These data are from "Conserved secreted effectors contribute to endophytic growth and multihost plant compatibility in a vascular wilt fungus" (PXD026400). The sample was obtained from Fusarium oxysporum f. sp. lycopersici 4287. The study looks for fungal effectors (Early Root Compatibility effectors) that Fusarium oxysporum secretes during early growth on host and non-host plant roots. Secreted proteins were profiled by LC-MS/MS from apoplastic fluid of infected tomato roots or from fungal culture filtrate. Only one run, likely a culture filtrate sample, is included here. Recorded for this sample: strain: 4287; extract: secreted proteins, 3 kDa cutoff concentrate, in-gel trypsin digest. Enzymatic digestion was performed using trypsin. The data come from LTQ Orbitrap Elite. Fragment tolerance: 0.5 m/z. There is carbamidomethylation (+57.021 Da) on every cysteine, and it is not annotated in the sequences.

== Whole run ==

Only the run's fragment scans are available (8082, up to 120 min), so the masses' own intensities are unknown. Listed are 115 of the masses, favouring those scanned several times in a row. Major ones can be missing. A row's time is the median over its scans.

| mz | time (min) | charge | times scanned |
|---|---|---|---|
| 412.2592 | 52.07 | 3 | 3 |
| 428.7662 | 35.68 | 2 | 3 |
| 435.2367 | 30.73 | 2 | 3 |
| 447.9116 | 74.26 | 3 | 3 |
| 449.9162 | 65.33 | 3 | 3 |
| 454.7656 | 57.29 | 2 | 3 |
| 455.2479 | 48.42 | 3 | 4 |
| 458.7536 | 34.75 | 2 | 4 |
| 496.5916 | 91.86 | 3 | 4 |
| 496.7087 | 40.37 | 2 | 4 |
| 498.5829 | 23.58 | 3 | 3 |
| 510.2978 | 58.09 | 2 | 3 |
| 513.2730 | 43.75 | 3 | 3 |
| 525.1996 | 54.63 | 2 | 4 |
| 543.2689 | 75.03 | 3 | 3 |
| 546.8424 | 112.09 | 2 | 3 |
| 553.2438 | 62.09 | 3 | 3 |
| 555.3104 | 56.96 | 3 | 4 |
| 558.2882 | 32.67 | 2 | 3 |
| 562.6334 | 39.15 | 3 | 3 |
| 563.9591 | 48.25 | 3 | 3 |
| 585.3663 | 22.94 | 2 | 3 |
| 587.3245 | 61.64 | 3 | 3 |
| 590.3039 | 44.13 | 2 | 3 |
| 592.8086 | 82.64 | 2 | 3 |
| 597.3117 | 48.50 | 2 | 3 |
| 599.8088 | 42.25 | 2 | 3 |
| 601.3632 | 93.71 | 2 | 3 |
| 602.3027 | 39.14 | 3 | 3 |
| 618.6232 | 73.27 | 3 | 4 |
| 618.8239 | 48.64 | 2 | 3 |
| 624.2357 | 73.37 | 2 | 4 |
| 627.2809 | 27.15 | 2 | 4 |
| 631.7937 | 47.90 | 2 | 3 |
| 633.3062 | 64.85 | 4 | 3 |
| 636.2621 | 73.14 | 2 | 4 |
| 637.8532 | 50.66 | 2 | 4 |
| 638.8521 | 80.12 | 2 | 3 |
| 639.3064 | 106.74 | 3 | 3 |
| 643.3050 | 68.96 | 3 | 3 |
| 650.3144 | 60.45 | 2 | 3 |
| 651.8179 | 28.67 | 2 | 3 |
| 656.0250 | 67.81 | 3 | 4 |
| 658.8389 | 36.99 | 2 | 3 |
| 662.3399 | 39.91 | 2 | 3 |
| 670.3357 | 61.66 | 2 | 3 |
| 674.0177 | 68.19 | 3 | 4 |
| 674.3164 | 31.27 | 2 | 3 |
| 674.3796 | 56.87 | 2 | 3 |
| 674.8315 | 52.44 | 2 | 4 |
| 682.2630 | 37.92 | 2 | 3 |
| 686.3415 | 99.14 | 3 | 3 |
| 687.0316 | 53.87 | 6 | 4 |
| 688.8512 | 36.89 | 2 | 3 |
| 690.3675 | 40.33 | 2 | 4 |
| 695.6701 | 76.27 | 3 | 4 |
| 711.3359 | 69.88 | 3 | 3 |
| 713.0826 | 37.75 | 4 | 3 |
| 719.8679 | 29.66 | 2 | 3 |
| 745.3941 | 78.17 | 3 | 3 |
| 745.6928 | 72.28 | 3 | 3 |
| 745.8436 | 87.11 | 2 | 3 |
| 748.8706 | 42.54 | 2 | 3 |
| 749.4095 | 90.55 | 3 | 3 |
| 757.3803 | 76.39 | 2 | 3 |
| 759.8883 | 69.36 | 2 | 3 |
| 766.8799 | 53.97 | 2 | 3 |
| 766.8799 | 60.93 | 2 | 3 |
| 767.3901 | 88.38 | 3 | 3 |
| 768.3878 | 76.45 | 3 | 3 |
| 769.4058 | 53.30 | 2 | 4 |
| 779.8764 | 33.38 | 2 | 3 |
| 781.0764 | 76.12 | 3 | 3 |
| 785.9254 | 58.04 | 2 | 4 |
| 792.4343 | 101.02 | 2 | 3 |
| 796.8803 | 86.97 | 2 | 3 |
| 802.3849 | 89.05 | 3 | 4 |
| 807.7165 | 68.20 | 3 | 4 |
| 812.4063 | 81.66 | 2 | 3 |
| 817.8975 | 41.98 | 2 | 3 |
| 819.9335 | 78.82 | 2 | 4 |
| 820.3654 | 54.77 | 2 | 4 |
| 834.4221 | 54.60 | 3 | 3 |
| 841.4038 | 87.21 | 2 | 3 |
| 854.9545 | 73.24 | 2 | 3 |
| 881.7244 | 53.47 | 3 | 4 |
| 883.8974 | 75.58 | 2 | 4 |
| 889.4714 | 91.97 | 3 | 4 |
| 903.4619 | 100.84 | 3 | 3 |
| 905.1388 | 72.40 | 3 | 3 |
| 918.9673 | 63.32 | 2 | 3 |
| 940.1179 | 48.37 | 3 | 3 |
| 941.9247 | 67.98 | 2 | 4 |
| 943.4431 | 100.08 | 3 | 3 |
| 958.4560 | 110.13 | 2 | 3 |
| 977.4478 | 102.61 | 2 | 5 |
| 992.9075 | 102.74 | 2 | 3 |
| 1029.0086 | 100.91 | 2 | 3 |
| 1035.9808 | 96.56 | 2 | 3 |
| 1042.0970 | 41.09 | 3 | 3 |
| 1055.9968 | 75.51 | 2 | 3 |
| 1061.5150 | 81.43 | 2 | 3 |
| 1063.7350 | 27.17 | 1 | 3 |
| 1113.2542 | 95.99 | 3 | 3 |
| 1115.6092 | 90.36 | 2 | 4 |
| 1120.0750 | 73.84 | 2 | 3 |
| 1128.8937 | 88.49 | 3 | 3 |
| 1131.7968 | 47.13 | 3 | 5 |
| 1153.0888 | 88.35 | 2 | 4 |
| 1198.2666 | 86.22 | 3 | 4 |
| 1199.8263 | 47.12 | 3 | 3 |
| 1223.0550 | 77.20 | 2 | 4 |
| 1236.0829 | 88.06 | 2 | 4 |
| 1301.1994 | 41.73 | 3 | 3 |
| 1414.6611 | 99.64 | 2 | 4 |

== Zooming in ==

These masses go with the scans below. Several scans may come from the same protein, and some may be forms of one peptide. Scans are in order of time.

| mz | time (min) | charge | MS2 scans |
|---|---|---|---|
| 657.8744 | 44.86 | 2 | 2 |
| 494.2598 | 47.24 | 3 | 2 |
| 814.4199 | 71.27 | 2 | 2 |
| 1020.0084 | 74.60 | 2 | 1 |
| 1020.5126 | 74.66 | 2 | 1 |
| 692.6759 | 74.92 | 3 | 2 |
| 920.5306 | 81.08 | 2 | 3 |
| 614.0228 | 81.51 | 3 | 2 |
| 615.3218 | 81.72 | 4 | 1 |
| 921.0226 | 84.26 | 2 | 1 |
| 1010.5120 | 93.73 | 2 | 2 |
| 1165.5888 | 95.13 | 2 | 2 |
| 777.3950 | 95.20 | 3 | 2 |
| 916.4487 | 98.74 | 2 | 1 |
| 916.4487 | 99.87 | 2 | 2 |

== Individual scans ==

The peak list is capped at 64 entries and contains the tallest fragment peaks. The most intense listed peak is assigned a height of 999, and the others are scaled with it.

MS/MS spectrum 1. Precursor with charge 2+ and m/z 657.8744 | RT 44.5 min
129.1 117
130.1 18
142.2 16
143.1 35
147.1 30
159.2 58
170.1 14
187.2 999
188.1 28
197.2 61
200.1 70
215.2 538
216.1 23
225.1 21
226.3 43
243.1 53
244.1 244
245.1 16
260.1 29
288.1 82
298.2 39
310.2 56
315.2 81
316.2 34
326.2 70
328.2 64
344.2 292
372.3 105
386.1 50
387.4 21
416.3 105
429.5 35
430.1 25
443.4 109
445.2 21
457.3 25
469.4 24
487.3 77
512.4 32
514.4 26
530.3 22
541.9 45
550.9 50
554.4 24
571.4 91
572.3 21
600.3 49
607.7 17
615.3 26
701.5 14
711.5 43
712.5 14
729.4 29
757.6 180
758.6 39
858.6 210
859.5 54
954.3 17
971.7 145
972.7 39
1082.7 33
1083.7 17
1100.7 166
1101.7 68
Explained peaks:
187.2  a2+
215.2  b2+
344.2  b3+
244.1  y2+
858.6  y7+
757.6  y6+
1100.7  y9+
971.7  y8+
129.1  y1-H2O+
443.4  y4+
372.3  y3+
571.4  y5+
326.2  b3-H2O+
1101.7  y9+ iso1
197.2  b2-H2O+
159.2  immonium W
859.5  y7+ iso1
550.9  y9++
226.3  y2-H2O+
972.7  y8+ iso1
758.6  y6+ iso1
1082.7  y9-H2O+
147.1  y1+
457.3  b4+
554.4  y5-NH3+
572.3  y5+ iso1
Peptide call: TLEITWQAKPK, probability 0.99
Source protein: Yeast cell wall synthesis Kre9/Knh1-like N-terminal domain-containing protein (FOXG_00636, A0A0J9U9I9)

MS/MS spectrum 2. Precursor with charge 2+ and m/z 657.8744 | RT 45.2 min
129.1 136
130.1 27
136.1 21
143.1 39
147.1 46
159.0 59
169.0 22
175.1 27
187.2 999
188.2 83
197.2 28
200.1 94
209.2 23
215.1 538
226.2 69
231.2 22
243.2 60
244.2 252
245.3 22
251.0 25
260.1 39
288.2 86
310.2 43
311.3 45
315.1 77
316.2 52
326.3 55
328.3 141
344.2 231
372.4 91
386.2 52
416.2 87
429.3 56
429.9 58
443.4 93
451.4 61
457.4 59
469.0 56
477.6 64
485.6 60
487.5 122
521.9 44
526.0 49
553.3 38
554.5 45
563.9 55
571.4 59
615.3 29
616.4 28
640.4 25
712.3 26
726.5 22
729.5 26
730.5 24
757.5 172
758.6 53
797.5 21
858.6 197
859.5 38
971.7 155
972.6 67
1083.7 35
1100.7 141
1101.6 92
Same precursor as scan 1. Recurring here: that scan's y2+, y3+, y4+, y5+, y6+, y7+, y8+ and y9+.
Explained peaks:
187.2  a2+
215.1  b2+
244.2  y2+
344.2  b3+
858.6  y7+
757.5  y6+
971.7  y8+
1100.7  y9+
129.1  y1-H2O+
443.4  y4+
1101.6  y9+ iso1
372.4  y3+
226.2  y2-H2O+
972.6  y8+ iso1
571.4  y5+
457.4  b4+
429.9  y7++
429.3  a4+
326.3  b3-H2O+
758.6  y6+ iso1
147.1  y1+
859.5  y7+ iso1
1083.7  y9-NH3+
197.2  b2-H2O+
726.5  b6-H2O+
Peptide call: TLEITWQAKPK, probability 0.99
Source protein: Yeast cell wall synthesis Kre9/Knh1-like N-terminal domain-containing protein (FOXG_00636, A0A0J9U9I9)

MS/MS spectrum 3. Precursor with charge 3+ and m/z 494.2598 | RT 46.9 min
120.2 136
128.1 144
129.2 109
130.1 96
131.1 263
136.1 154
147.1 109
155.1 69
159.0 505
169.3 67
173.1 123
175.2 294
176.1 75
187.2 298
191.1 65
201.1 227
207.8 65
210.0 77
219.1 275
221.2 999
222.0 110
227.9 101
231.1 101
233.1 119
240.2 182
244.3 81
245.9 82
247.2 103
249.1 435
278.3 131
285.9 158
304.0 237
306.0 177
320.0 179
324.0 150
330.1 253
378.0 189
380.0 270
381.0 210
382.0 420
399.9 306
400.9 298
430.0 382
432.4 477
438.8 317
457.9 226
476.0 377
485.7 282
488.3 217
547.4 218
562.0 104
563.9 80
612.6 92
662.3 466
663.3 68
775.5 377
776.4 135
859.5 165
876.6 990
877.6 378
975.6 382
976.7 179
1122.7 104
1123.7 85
Explained peaks:
876.6  y7+
159.0  b2+
432.4  y3+
662.3  y5+
975.6  y8+
877.6  y7+ iso1
775.5  y6+
438.8  y7++
175.2  y1+
131.1  a2+
304.0  y2+
547.4  y4+
240.2  b3-H2O+
976.7  y8+ iso1
120.2  immonium F
776.4  y6+ iso1
562.0  y9++
1122.7  y9+
612.6  y10++
1123.7  y9+ iso1
663.3  y5+ iso1
207.8  y3-H2O++
Peptide call: ASVTFVTLDDKER, probability 0.99
Source protein: Related to dnase1 protein (BFJ68_g16670, A0A2H3T6U8)

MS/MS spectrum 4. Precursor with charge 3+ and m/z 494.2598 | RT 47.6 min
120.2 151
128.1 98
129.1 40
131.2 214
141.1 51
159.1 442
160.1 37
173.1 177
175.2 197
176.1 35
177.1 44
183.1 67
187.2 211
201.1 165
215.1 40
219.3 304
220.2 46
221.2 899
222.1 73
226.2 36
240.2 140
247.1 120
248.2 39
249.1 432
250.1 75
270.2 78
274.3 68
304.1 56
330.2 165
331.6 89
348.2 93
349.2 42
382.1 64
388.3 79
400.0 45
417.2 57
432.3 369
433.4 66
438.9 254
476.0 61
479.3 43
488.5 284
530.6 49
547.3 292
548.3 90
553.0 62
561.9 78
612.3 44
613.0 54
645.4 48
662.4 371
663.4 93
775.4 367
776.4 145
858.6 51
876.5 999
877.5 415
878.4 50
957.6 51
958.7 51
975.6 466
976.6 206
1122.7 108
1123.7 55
The same precursor as scan 3. Shared peaks include that scan's y5+, y6+, y7+, y7++, y8+, y9+, y9++ and y10++.
Explained peaks:
876.5  y7+
975.6  y8+
159.1  b2+
877.5  y7+ iso1
662.4  y5+
432.3  y3+
775.4  y6+
547.3  y4+
438.9  y7++
131.2  a2+
976.6  y8+ iso1
175.2  y1+
120.2  immonium F
776.4  y6+ iso1
240.2  b3-H2O+
1122.7  y9+
663.4  y5+ iso1
548.3  y4+ iso1
331.6  y5++
388.3  y6++
561.9  y9++
274.3  y4++
433.4  y3+ iso1
553.0  y9-H2O++
304.1  y2+
1123.7  y9+ iso1
141.1  b2-H2O+
612.3  y10++
479.3  y8-H2O++
Peptide call: ASVTFVTLDDKER, probability 0.99
Source protein: Related to dnase1 protein (BFJ68_g16670, A0A2H3T6U8)

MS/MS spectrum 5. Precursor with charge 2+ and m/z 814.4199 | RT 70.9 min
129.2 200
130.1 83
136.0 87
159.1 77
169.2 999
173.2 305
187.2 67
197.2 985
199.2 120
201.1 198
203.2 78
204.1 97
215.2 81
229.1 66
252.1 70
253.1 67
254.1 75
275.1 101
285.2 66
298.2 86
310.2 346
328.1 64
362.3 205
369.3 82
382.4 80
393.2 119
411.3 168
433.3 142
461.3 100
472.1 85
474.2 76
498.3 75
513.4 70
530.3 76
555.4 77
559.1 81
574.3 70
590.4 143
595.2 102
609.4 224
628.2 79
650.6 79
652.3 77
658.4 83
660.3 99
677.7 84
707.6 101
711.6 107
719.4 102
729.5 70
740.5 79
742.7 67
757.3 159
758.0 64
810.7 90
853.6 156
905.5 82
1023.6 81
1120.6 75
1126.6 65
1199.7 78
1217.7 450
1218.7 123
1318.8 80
Explained peaks:
169.2  a2+
197.2  b2+
1217.7  y11+
310.2  b3+
609.4  b6+
362.3  y4+
129.2  y1-H2O+
411.3  b4+
590.4  y6+
1218.7  y11+ iso1
393.2  b4-H2O+
719.4  y7+
275.1  y3+
707.6  y13-H2O++
461.3  y5+
204.1  y2+
905.5  y8+
1199.7  y11-H2O+
159.1  immonium W
1120.6  y10+
187.2  y2-NH3+
Peptide call: PVLTPTNWEEVSAGK, probability 0.99
Source protein: Yeast cell wall synthesis Kre9/Knh1-like N-terminal domain-containing protein (FOXG_00636, A0A0J9U9I9)

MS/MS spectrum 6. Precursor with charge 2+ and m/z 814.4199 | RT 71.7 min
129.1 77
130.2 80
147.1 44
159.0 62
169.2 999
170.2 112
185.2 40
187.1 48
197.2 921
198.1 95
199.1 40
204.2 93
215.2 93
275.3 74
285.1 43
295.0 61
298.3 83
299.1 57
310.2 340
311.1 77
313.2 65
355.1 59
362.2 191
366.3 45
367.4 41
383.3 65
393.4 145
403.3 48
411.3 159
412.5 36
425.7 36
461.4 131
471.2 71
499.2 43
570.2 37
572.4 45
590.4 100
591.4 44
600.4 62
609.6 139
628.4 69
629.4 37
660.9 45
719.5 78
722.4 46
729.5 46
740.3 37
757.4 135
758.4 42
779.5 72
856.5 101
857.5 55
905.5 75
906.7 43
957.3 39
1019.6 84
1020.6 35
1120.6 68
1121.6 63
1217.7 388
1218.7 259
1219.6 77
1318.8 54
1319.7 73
Same precursor as scan 5. Shared peaks include scan 5's y3+, y4+, y5+, y6+, y7+, y8+, y10+ and y11+.
Explained peaks:
169.2  a2+
197.2  b2+
1217.7  y11+
310.2  b3+
1218.7  y11+ iso1
362.2  y4+
411.3  b4+
393.4  b4-H2O+
609.6  y11++ or b6+
461.4  y5+
590.4  y6+
204.2  y2+
1019.6  y9+
130.2  y1-NH3+
719.5  y7+
129.1  y1-H2O+
905.5  y8+
275.3  y3+
1120.6  y10+
383.3  a4+
159.0  immonium W
1318.8  y12+
187.1  y2-NH3+
572.4  y6-H2O+
147.1  y1+
412.5  b4+ iso1
Peptide call: PVLTPTNWEEVSAGK, probability 0.99
Source protein: Yeast cell wall synthesis Kre9/Knh1-like N-terminal domain-containing protein (FOXG_00636, A0A0J9U9I9)

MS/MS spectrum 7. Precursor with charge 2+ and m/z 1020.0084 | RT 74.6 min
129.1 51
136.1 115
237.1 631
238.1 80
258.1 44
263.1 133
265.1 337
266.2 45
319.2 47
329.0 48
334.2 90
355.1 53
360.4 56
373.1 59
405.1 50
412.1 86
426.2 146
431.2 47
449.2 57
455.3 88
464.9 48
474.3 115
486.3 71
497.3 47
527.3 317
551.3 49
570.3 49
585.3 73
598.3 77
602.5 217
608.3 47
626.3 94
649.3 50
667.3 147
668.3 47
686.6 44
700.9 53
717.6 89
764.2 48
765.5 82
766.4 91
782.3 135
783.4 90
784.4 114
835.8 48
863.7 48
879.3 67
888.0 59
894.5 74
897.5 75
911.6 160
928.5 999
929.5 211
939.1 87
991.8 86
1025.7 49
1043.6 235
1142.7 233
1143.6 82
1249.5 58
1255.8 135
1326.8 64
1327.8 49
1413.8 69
Explained peaks:
928.5  y8+
237.1  a2+
265.1  b2+
527.3  b4+
1043.6  y9+
1142.7  y10+
602.5  y5+
929.5  y8+ iso1
911.6  y8-NH3+
1255.8  y11+
474.3  y4+
136.1  immonium Y
784.4  b7+
626.3  b5+
766.4  b7-H2O+
717.6  y6+
412.1  b3+
1143.6  y10+ iso1
598.3  a5+
897.5  b8+
585.3  y5-NH3+
1413.8  y13+
1326.8  y12+
888.0  y16++
360.4  y3+
129.1  y1-H2O+
1327.8  y12+ iso1
1025.7  y9-H2O+
608.3  b5-H2O+
Peptide call: TYFDVSAIVDPNDKNNVK, probability 0.99
Source protein: Related to dnase1 protein (BFJ68_g16670, A0A2H3T6U8)

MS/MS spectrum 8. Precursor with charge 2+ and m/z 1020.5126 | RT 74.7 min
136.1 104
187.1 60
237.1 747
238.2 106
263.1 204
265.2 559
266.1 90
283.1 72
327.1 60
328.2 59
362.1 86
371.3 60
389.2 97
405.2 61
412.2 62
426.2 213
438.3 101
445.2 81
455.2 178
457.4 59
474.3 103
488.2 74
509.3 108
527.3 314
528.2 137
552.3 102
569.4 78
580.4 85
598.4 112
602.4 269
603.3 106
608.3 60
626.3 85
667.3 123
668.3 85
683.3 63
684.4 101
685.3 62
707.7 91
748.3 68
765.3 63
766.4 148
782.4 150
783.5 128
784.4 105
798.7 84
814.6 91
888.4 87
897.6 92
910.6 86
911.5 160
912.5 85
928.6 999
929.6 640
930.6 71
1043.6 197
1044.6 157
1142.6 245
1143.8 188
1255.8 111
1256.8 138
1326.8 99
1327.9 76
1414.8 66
Explained peaks:
928.6  y8+
237.1  a2+
929.6  y8+ iso1
265.2  b2+
527.3  b4+
602.4  y5+
1142.6  y10+
1043.6  y9+
1143.8  y10+ iso1
911.5  y8-NH3+
1044.6  y9+ iso1
766.4  b7-H2O+
528.2  b4+ iso1
598.4  a5+
1255.8  y11+
509.3  b4-H2O+
603.3  y5+ iso1
784.4  b7+
136.1  immonium Y
474.3  y4+
1326.8  y12+
897.6  b8+ or b16++
814.6  y15++
707.7  y13++
912.5  y8-NH3+ iso1
626.3  b5+
1327.9  y12+ iso1
412.2  b3+
608.3  b5-H2O+
457.4  y4-NH3+
Peptide call: TYFDVSAIVDPNDKNNVK at M+1, probability 0.90 / TYFDVSAIVDPN[Deamidated]DKNNVK, probability 0.05
The 1 Da shift has two readings: isotope or deamidation.
Source protein: Related to dnase1 protein (BFJ68_g16670, A0A2H3T6U8)

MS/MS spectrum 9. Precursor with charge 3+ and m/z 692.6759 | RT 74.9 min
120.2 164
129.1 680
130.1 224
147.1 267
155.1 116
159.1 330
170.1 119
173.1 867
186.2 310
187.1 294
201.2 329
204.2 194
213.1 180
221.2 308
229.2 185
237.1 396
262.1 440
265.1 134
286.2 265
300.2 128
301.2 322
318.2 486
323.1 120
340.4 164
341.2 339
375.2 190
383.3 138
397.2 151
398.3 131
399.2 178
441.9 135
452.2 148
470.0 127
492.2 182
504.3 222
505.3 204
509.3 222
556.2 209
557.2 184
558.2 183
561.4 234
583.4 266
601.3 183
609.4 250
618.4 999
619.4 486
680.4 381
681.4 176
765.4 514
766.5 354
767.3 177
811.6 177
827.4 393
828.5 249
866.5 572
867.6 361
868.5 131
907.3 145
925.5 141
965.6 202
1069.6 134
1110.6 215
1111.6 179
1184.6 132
Explained peaks:
618.4  y6+
129.1  y1-H2O+
866.5  y8+
765.4  y7+
318.2  y3+
619.4  y6+ iso1
680.4  b7+
867.6  y8+ iso1
159.1  immonium W
301.2  y3-NH3+
186.2  b2+
147.1  y1+
561.4  y5+
504.3  y4+
509.3  b5-NH3+
1110.6  b11+
965.6  y9+
204.2  y2+
601.3  y6-NH3+
1111.6  b11+ iso1
811.6  b8+
681.4  b7+ iso1
120.2  immonium F
383.3  y7++
300.2  y3-H2O+
Peptide call: GKPDQPGMLGEVTFGGWNGK at M+1, probability 0.95
Source protein: Related to dnase1 protein (BFJ68_g16670, A0A2H3T6U8)

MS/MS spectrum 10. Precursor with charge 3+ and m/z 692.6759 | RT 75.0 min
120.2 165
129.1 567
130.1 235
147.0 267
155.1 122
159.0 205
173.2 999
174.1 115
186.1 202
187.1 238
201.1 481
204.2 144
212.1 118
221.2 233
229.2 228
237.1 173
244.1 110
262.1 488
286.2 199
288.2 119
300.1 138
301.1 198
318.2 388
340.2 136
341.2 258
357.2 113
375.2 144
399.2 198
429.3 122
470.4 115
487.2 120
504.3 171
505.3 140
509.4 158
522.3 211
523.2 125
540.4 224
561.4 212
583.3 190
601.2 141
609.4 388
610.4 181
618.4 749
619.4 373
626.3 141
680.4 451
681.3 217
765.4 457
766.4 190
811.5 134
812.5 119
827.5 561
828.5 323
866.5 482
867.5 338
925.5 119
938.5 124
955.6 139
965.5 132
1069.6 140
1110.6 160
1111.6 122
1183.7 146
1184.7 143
Explained peaks:
618.4  y6+
129.1  y1-H2O+
866.5  y8+
765.4  y7+
680.4  b7+
318.2  y3+
619.4  y6+ iso1
867.5  y8+ iso1
681.3  b7+ iso1
561.4  y5+
159.0  immonium W
186.1  b2+ or y2-H2O+
766.4  y7+ iso1
504.3  y4+
120.2  immonium F
1110.6  b11+
204.2  y2+
811.5  b8+
965.5  y9+
1111.6  b11+ iso1
Peptide call: GKPDQPGMLGEVTFGGWNGK at M+1, probability 0.95 / GKPDQ[Deamidated]PGMLGEVTFGGWNGK, probability 0.05
The 1 Da shift has two readings: isotope or deamidation.
Source protein: Related to dnase1 protein (BFJ68_g16670, A0A2H3T6U8)

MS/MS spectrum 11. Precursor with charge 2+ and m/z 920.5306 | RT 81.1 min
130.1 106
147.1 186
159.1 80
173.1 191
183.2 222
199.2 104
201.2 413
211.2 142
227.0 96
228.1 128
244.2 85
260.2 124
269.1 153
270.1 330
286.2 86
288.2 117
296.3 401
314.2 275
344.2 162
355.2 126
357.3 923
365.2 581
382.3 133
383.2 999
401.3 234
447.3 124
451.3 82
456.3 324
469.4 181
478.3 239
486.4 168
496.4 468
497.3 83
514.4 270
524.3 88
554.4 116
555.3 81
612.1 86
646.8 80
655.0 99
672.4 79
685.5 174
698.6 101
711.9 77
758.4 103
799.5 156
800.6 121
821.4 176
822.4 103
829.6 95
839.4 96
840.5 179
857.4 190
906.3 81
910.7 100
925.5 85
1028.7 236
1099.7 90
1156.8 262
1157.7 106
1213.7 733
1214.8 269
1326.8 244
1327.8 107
Explained peaks:
383.2  b4-H2O+
357.3  y3+
1213.7  y12+
496.4  b5-H2O+
201.2  b2+
296.3  b3-H2O+
456.3  y4+
314.2  b3+
514.4  b5+
1214.8  y12+ iso1
1156.8  y11+
1326.8  y13+
1028.7  y9+
401.3  b4+
183.2  b2-H2O+
173.1  a2+
147.1  y1+
685.5  y6+
486.4  a5+
799.5  y7+
260.2  y2+
1327.8  y13+ iso1
1157.7  y11+ iso1
1099.7  y10+
286.2  a3+
497.3  b5-H2O+ iso1
Peptide call: ISISLIGGATQNTQVPIK, probability 0.99
Source protein: Yeast cell wall synthesis Kre9/Knh1-like N-terminal domain-containing protein (FOXG_00636, A0A0J9U9I9)

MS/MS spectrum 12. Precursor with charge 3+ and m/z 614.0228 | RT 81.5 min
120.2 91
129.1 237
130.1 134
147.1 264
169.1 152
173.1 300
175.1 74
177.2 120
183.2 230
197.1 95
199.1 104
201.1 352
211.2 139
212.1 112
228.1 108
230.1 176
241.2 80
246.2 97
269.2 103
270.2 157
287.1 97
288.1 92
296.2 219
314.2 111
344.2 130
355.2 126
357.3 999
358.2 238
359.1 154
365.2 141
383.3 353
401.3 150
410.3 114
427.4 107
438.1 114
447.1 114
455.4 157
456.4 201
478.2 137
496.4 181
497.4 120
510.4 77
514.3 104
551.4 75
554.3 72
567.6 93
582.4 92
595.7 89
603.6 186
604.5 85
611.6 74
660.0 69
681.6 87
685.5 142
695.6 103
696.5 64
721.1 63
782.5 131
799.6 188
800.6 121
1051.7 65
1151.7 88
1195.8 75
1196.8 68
Same neutral mass as scan 11, in a different charge state and at about the same time. The peaks in common include that scan's b3+, b4+, b5+, y1+, y3+, y4+, y6+ and y7+.
Explained peaks:
357.3  y3+
383.3  b4-H2O+
201.1  b2+
173.1  a2+
147.1  y1+
358.2  y3+ iso1
129.1  y1-H2O+
183.2  b2-H2O+
296.2  b3-H2O+
456.4  y4+
799.6  y7+
496.4  b5-H2O+
401.3  b4+
685.5  y6+
800.6  y7+ iso1
314.2  b3+
514.3  b5+
1195.8  y12-H2O+
1196.8  y12-H2O+ iso1
Peptide call: ISISLIGGATQNTQVPIK, probability 0.99
Source protein: Yeast cell wall synthesis Kre9/Knh1-like N-terminal domain-containing protein (FOXG_00636, A0A0J9U9I9)

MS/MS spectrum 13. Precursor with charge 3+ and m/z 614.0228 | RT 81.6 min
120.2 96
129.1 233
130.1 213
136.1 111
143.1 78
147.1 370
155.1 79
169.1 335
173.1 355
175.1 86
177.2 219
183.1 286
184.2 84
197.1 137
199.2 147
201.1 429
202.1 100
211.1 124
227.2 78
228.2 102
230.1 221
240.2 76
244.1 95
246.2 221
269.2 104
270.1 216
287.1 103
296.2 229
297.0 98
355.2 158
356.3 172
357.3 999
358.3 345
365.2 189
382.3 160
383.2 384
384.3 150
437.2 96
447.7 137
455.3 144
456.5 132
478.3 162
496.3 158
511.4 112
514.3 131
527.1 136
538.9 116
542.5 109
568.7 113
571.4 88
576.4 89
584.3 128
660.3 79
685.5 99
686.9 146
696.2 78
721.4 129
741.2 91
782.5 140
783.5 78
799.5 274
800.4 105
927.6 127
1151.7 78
Same precursor as scan 12 and at about the same time. The peaks in common include scan 12's b2+, b5+, y1+, y3+, y6+ and y7+.
Explained peaks:
357.3  y3+
201.1  b2+
383.2  b4-H2O+
147.1  y1+
173.1  a2+
358.3  y3+ iso1
183.1  b2-H2O+
799.5  y7+
129.1  y1-H2O+
296.2  b3-H2O+
496.3  b5-H2O+
514.3  b5+
584.3  y5+
927.6  y8+
800.4  y7+ iso1
685.5  y6+
Peptide call: ISISLIGGATQNTQVPIK, probability 0.99
Source protein: Yeast cell wall synthesis Kre9/Knh1-like N-terminal domain-containing protein (FOXG_00636, A0A0J9U9I9)

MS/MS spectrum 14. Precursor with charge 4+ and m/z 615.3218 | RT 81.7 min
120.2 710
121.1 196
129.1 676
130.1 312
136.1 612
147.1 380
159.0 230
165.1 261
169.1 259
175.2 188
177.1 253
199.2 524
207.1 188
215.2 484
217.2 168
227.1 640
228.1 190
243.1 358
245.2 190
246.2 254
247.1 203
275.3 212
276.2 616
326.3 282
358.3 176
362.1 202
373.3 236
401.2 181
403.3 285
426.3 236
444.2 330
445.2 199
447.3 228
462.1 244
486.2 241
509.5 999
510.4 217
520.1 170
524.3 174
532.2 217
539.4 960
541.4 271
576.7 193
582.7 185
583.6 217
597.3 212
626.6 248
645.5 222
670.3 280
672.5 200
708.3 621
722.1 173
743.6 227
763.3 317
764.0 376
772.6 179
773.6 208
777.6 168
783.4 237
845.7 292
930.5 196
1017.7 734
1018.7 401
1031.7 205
Explained peaks:
509.5  y9++
1017.7  y9+
120.2  immonium F
129.1  y1-H2O+
708.3  y12++
136.1  immonium Y
215.2  a2+
1018.7  y9+ iso1
147.1  y1+
243.1  b2+
444.2  b4+
845.7  y14++
403.3  y4+
670.3  b6+
541.4  b5+
626.6  y11++
426.3  b4-H2O+
645.5  y6+
532.2  y5+
597.3  y15+++
275.3  y2+
773.6  y7+
524.3  b5-NH3+
Peptide call: LESNPEVFQYSFPFKIEGAKK, probability 0.99
Source protein: Yeast cell wall synthesis Kre9/Knh1-like N-terminal domain-containing protein (FOXG_00636, A0A0J9U9I9)

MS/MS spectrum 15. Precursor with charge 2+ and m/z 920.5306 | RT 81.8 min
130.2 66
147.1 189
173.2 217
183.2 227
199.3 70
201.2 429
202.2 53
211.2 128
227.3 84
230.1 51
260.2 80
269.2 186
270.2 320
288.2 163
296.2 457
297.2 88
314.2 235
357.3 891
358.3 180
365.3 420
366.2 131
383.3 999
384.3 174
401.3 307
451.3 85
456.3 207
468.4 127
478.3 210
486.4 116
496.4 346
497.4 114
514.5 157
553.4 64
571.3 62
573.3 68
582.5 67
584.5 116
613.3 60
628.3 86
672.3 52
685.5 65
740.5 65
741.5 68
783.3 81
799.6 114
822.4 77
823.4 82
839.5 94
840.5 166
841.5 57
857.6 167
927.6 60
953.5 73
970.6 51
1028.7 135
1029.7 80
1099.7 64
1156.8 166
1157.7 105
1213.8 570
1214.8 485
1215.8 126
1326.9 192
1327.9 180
Same precursor as scan 11. Recurring here: that scan's y4+, y6+, y7+, y9+, y10+, y11+, y12+ and y13+.
Explained peaks:
383.3  b4-H2O+
357.3  y3+
1213.8  y12+
1214.8  y12+ iso1
296.2  b3-H2O+
201.2  b2+
496.4  b5-H2O+
401.3  b4+
314.2  b3+
183.2  b2-H2O+
173.2  a2+
456.3  y4+
1326.9  y13+
147.1  y1+
1327.9  y13+ iso1
358.3  y3+ iso1
384.3  b4-H2O+ iso1
1156.8  y11+
514.5  b5+
1028.7  y9+
584.5  y5+
486.4  a5+
497.4  b5-H2O+ iso1
799.6  y7+
1157.7  y11+ iso1
1029.7  y9+ iso1
260.2  y2+
741.5  b8+
130.2  y1-NH3+
685.5  y6+
1099.7  y10+
927.6  y8+
Peptide call: ISISLIGGATQNTQVPIK, probability 0.99
Source protein: Yeast cell wall synthesis Kre9/Knh1-like N-terminal domain-containing protein (FOXG_00636, A0A0J9U9I9)

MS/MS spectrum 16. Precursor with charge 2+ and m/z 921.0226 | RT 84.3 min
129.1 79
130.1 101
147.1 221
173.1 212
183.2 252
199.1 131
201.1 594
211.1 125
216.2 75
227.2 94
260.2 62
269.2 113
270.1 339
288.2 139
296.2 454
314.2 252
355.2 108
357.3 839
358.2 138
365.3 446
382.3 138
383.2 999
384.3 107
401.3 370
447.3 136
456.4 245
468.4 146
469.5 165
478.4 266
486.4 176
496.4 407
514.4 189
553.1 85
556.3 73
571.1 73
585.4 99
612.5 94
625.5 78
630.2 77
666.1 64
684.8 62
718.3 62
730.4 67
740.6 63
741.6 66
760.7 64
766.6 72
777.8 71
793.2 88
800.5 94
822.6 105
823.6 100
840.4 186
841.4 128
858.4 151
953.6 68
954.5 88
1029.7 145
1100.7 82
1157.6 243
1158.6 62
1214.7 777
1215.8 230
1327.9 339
Against scan 11, the neutral mass is about 0.98 Da heavier. Recurring here: scan 11's b2+, b3+, b4+, b5+, y1+, y2+, y3+ and y4+.
Explained peaks:
383.2  b4-H2O+
357.3  y3+
1214.7  y12+
201.1  b2+
296.2  b3-H2O+
496.4  b5-H2O+
401.3  b4+
1327.9  y13+
183.2  b2-H2O+
314.2  b3+
456.4  y4+
1157.6  y11+
1215.8  y12+ iso1
147.1  y1+
173.1  a2+
514.4  b5+
486.4  a5+
1029.7  y9+
358.2  y3+ iso1
384.3  b4-H2O+ iso1
130.1  y1-NH3+
585.4  y5+
800.5  y7+
1100.7  y10+
129.1  y1-H2O+
741.6  b8+
260.2  y2+
1158.6  y11+ iso1
Peptide call: ISISLIGGATQNTQ[Deamidated]VPIK, probability 0.80 / ISISLIGGATQN[Deamidated]TQVPIK, probability 0.15
Same sequence; the site is what is uncertain.
Source protein: Yeast cell wall synthesis Kre9/Knh1-like N-terminal domain-containing protein (FOXG_00636, A0A0J9U9I9)

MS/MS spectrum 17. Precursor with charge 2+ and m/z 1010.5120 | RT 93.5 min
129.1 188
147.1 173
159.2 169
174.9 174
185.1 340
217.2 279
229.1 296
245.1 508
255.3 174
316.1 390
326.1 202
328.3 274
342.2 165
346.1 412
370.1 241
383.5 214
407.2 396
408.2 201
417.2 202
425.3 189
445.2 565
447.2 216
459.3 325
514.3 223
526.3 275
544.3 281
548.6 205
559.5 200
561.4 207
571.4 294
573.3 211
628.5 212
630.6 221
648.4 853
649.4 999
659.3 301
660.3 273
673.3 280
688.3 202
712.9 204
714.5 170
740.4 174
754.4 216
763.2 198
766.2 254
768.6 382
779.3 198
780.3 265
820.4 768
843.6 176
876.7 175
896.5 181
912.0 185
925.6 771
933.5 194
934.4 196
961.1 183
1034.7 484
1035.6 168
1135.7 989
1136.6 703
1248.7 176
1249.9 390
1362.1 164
Explained peaks:
1135.7  y11+
648.4  y6+
820.4  y8+
1136.6  y11+ iso1
445.2  b4+
1034.7  y10+
407.2  y3+
316.1  b3+
659.3  b6+
544.3  b5+
526.3  b5-H2O+
754.4  b7-H2O+
573.3  y5-H2O+
417.2  a4+
559.5  y11-H2O++
933.5  y9+
129.1  y1-H2O+
961.1  y18++
1248.7  y12+
147.1  y1+
1035.6  y10+ iso1
Peptide call: VTDEVDLITTLGDGPSPYK, probability 0.99
Source protein: Related to dnase1 protein (BFJ68_g16670, A0A2H3T6U8)

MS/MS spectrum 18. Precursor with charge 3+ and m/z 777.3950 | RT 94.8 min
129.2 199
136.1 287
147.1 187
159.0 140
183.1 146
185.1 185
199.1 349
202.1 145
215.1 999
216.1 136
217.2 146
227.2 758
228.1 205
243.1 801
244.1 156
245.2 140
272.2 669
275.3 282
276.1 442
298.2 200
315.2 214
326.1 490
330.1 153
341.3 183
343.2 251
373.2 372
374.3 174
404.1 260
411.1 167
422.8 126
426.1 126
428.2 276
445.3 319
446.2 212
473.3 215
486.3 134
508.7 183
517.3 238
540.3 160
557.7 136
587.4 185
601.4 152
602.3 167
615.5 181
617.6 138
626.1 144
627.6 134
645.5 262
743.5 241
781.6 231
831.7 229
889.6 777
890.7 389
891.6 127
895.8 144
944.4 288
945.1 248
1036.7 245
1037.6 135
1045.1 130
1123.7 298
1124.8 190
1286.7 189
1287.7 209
Relative to scan 14, this peptide measures about 128.09 Da lighter. Shared peaks include that scan's b2+ and y1+. Shifted by that mass: that scan's y4+ to 275.3 (y3+ here), y5+ to 404.1 (y4+ here), y6+ to 517.3 (y5+ here), y7+ to 645.5 (y6+ here), y9+ to 889.6 (y8+ here).
Explained peaks:
215.1  a2+
243.1  b2+
889.6  y8+
890.7  y8+ iso1
445.3  y8++
1123.7  y10+
136.1  immonium Y
275.3  y3+
645.5  y6+
404.1  y4+
1036.7  y9+
517.3  y5+
781.6  y13++
129.2  y1-H2O+
1124.8  y10+ iso1
1286.7  y11+
147.1  y1+
330.1  b3+
895.8  y15++
1037.6  y9+ iso1
Peptide call: LESNPEVFQYSFPFKIEGAK, probability 0.99
Source protein: Yeast cell wall synthesis Kre9/Knh1-like N-terminal domain-containing protein (FOXG_00636, A0A0J9U9I9)

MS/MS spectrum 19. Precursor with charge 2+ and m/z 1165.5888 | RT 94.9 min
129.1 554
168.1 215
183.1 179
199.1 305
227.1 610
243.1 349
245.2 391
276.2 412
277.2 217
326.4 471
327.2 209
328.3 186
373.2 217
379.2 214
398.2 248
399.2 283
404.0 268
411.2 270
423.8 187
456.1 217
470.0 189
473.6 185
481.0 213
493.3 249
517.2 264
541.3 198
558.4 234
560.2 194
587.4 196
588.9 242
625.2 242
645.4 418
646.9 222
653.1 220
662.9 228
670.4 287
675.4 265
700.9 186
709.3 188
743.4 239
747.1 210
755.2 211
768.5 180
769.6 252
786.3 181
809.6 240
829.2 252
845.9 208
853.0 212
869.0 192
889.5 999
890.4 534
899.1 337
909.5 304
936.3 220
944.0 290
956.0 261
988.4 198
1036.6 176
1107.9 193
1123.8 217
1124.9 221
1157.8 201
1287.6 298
The same neutral mass as scan 18, in a different charge state and at about the same time. The peaks in common include scan 18's b2+, y4+, y5+, y6+, y8+, y9+ and y10+.
Explained peaks:
889.5  y8+
129.1  y1-H2O+
890.4  y8+ iso1
645.4  y6+
243.1  b2+
944.0  y16++
670.4  b6+
404.0  y4+
517.2  y5+
769.6  b7+
653.1  b6-NH3+
1123.8  y10+
541.3  b5+
1036.6  y9+
Peptide call: LESNPEVFQYSFPFKIEGAK, probability 0.99
Source protein: Yeast cell wall synthesis Kre9/Knh1-like N-terminal domain-containing protein (FOXG_00636, A0A0J9U9I9)

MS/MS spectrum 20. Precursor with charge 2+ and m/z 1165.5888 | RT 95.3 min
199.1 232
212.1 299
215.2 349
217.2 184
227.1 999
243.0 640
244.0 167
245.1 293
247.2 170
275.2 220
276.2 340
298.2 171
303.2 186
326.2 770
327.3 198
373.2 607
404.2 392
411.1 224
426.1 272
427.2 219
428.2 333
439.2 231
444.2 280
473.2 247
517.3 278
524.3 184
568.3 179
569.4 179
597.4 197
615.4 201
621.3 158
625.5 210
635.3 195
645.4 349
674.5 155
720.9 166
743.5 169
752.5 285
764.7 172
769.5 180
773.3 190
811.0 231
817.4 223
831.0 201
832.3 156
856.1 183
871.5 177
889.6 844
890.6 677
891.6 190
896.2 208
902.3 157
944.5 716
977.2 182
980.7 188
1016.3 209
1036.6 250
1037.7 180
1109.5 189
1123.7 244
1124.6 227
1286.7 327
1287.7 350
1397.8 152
Same precursor as scan 19 and at about the same time. The peaks in common include scan 19's b7+, y4+, y5+, y6+, y8+, y9+, y10+ and y16++.
Explained peaks:
889.6  y8+
944.5  y16++
243.0  b2+
404.2  y4+
215.2  a2+
645.4  y6+
1286.7  y11+
752.5  b7-NH3+
444.2  b4+
517.3  y5+
426.1  b4-H2O+
1036.6  y9+
1123.7  y10+
275.2  y3+
831.0  y14++
524.3  b5-NH3+
1037.7  y9+ iso1
769.5  b7+
871.5  y8-H2O+
1397.8  y12-NH3+
Peptide call: LESNPEVFQYSFPFKIEGAK, probability 0.99
Source protein: Yeast cell wall synthesis Kre9/Knh1-like N-terminal domain-containing protein (FOXG_00636, A0A0J9U9I9)

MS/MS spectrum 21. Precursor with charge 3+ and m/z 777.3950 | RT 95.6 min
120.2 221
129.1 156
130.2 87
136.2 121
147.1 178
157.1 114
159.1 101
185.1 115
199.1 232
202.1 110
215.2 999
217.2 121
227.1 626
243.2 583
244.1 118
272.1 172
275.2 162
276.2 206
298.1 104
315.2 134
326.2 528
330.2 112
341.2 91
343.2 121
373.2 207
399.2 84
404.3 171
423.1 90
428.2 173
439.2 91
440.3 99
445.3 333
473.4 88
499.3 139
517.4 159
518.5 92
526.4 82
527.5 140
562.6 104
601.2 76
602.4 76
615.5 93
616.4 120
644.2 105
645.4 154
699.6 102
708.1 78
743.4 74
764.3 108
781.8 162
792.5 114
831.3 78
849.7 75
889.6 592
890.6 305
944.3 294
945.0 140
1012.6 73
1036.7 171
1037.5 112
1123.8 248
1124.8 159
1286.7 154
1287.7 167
Same precursor as scan 18. The peaks in common include that scan's y5+, y6+, y8+, y8++, y9+, y10+, y11+ and y13++.
Explained peaks:
215.2  a2+
889.6  y8+
243.2  b2+
445.3  y8++
890.6  y8+ iso1
944.3  y16++
1123.8  y10+
120.2  immonium F
147.1  y1+
1036.7  y9+
404.3  y4+
781.8  y13++
275.2  y3+
517.4  y5+
1124.8  y10+ iso1
129.1  y1-H2O+
1286.7  y11+
645.4  y6+
499.3  y5-H2O+
136.2  immonium Y
792.5  y7+
330.2  b3+
644.2  y11++
562.6  y10++
831.3  y14++
708.1  y12++
Peptide call: LESNPEVFQYSFPFKIEGAK, probability 0.99
Source protein: Yeast cell wall synthesis Kre9/Knh1-like N-terminal domain-containing protein (FOXG_00636, A0A0J9U9I9)

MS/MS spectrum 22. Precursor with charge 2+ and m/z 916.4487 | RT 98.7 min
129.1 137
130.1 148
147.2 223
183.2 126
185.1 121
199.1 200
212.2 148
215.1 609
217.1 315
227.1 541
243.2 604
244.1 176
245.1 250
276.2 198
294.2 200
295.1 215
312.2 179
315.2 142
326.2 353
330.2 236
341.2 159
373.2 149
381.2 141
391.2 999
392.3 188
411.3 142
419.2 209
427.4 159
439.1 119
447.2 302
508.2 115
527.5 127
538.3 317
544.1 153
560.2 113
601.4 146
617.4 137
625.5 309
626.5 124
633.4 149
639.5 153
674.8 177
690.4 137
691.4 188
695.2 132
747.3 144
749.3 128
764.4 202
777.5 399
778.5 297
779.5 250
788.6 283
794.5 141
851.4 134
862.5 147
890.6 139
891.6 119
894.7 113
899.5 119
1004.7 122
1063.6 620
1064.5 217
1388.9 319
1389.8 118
Compared with scan 19, the neutral mass is about 498.28 Da lighter. The peaks in common include that scan's b2+. Shifted by that mass: that scan's y6+ to 147.2 (y1+ here), y8+ to 391.2 (y3+ here), y9+ to 538.3 (y4+ here), y10+ to 625.5 (y5+ here).
Explained peaks:
391.2  y3+
1063.6  y8+
215.1  a2+
243.2  b2+
1388.9  y11+
538.3  y4+
625.5  y5+
330.2  b3+
147.2  y1+
1064.5  y8+ iso1
294.2  y2+
276.2  y2-H2O+
392.3  y3+ iso1
312.2  b3-H2O+
373.2  y3-H2O+
130.1  y1-NH3+
129.1  y1-H2O+
626.5  y5+ iso1
899.5  b8-NH3+ or y7-NH3+
1389.8  y11+ iso1
Peptide call: LESNPEVFQYSFPFK, probability 0.99
Source protein: Yeast cell wall synthesis Kre9/Knh1-like N-terminal domain-containing protein (FOXG_00636, A0A0J9U9I9)

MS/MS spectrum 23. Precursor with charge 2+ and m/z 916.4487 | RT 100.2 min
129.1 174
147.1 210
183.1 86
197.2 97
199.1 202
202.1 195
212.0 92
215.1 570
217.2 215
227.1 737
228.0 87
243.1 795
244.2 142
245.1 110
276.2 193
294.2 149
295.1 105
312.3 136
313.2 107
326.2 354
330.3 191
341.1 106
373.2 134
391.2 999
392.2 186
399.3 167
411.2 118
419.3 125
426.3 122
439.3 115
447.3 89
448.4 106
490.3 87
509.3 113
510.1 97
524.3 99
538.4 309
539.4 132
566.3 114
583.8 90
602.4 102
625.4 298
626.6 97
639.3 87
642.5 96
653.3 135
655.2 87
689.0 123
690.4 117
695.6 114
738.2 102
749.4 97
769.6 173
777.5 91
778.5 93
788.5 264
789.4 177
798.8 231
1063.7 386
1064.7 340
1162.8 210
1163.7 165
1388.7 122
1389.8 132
Same precursor as scan 22, but 2 min later. Shared peaks include scan 22's b3+, y1+, y2+, y3+, y4+, y5+, y8+ and y11+.
Explained peaks:
391.2  y3+
243.1  b2+
215.1  a2+
1063.7  y8+
538.4  y4+
625.4  y5+
788.5  y6+
1162.8  y9+
147.1  y1+
276.2  y2-H2O+
330.3  b3+
392.2  y3+ iso1
129.1  y1-H2O+
769.6  b7+
1163.7  y9+ iso1
294.2  y2+
312.3  b3-H2O+
653.3  b6-NH3+
373.2  y3-H2O+
1389.8  y11+ iso1
539.4  y4+ iso1
1388.7  y11+
426.3  b4-H2O+
524.3  b5-NH3+
626.6  y5+ iso1
642.5  a6+
Peptide call: LESNPEVFQYSFPFK, probability 0.99
Source protein: Yeast cell wall synthesis Kre9/Knh1-like N-terminal domain-containing protein (FOXG_00636, A0A0J9U9I9)

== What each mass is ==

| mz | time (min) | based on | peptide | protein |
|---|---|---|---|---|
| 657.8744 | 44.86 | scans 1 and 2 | TLEITWQAKPK | Yeast cell wall synthesis Kre9/Knh1-like N-terminal domain-containing protein (A0A0J9U9I9) |
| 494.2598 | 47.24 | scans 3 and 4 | ASVTFVTLDDKER | Related to dnase1 protein (A0A2H3T6U8) |
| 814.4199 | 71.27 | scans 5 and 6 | PVLTPTNWEEVSAGK | Yeast cell wall synthesis Kre9/Knh1-like N-terminal domain-containing protein (A0A0J9U9I9) |
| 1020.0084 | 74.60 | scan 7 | TYFDVSAIVDPNDKNNVK | Related to dnase1 protein (A0A2H3T6U8) |
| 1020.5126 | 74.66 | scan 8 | TYFDVSAIVDPNDKNNVK at M+1 | Related to dnase1 protein (A0A2H3T6U8) |
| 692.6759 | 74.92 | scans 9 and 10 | GKPDQPGMLGEVTFGGWNGK at M+1 | Related to dnase1 protein (A0A2H3T6U8) |
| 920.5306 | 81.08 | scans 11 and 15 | ISISLIGGATQNTQVPIK | Yeast cell wall synthesis Kre9/Knh1-like N-terminal domain-containing protein (A0A0J9U9I9) |
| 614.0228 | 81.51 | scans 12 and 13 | ISISLIGGATQNTQVPIK | Yeast cell wall synthesis Kre9/Knh1-like N-terminal domain-containing protein (A0A0J9U9I9) |
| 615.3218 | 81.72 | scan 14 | LESNPEVFQYSFPFKIEGAKK | Yeast cell wall synthesis Kre9/Knh1-like N-terminal domain-containing protein (A0A0J9U9I9) |
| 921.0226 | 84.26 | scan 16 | ISISLIGGATQNTQ[Deamidated]VPIK (site uncertain) | Yeast cell wall synthesis Kre9/Knh1-like N-terminal domain-containing protein (A0A0J9U9I9) |
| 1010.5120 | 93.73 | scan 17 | VTDEVDLITTLGDGPSPYK | Related to dnase1 protein (A0A2H3T6U8) |
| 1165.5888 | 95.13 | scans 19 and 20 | LESNPEVFQYSFPFKIEGAK | Yeast cell wall synthesis Kre9/Knh1-like N-terminal domain-containing protein (A0A0J9U9I9) |
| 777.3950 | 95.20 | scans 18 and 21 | LESNPEVFQYSFPFKIEGAK | Yeast cell wall synthesis Kre9/Knh1-like N-terminal domain-containing protein (A0A0J9U9I9) |
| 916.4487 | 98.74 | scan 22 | LESNPEVFQYSFPFK | Yeast cell wall synthesis Kre9/Knh1-like N-terminal domain-containing protein (A0A0J9U9I9) |
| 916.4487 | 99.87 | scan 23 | LESNPEVFQYSFPFK | Yeast cell wall synthesis Kre9/Knh1-like N-terminal domain-containing protein (A0A0J9U9I9) |

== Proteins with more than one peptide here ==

- Scans 1, 2, 5, 6, 11, 12, 13, 14, 15, 16, 18, 19, 20, 21, 22 and 23: 6 peptides of Yeast cell wall synthesis Kre9/Knh1-like N-terminal domain-containing protein (FOXG_00636, A0A0J9U9I9). These scans cover residues 26-51, 57-74 and 107-127 of its 262 residues.
- Scans 3, 4, 7, 8, 9, 10 and 17: 4 peptides of Related to dnase1 protein (BFJ68_g16670, A0A2H3T6U8). These scans cover residues 20-32, 74-111 and 144-162 of its 166 residues.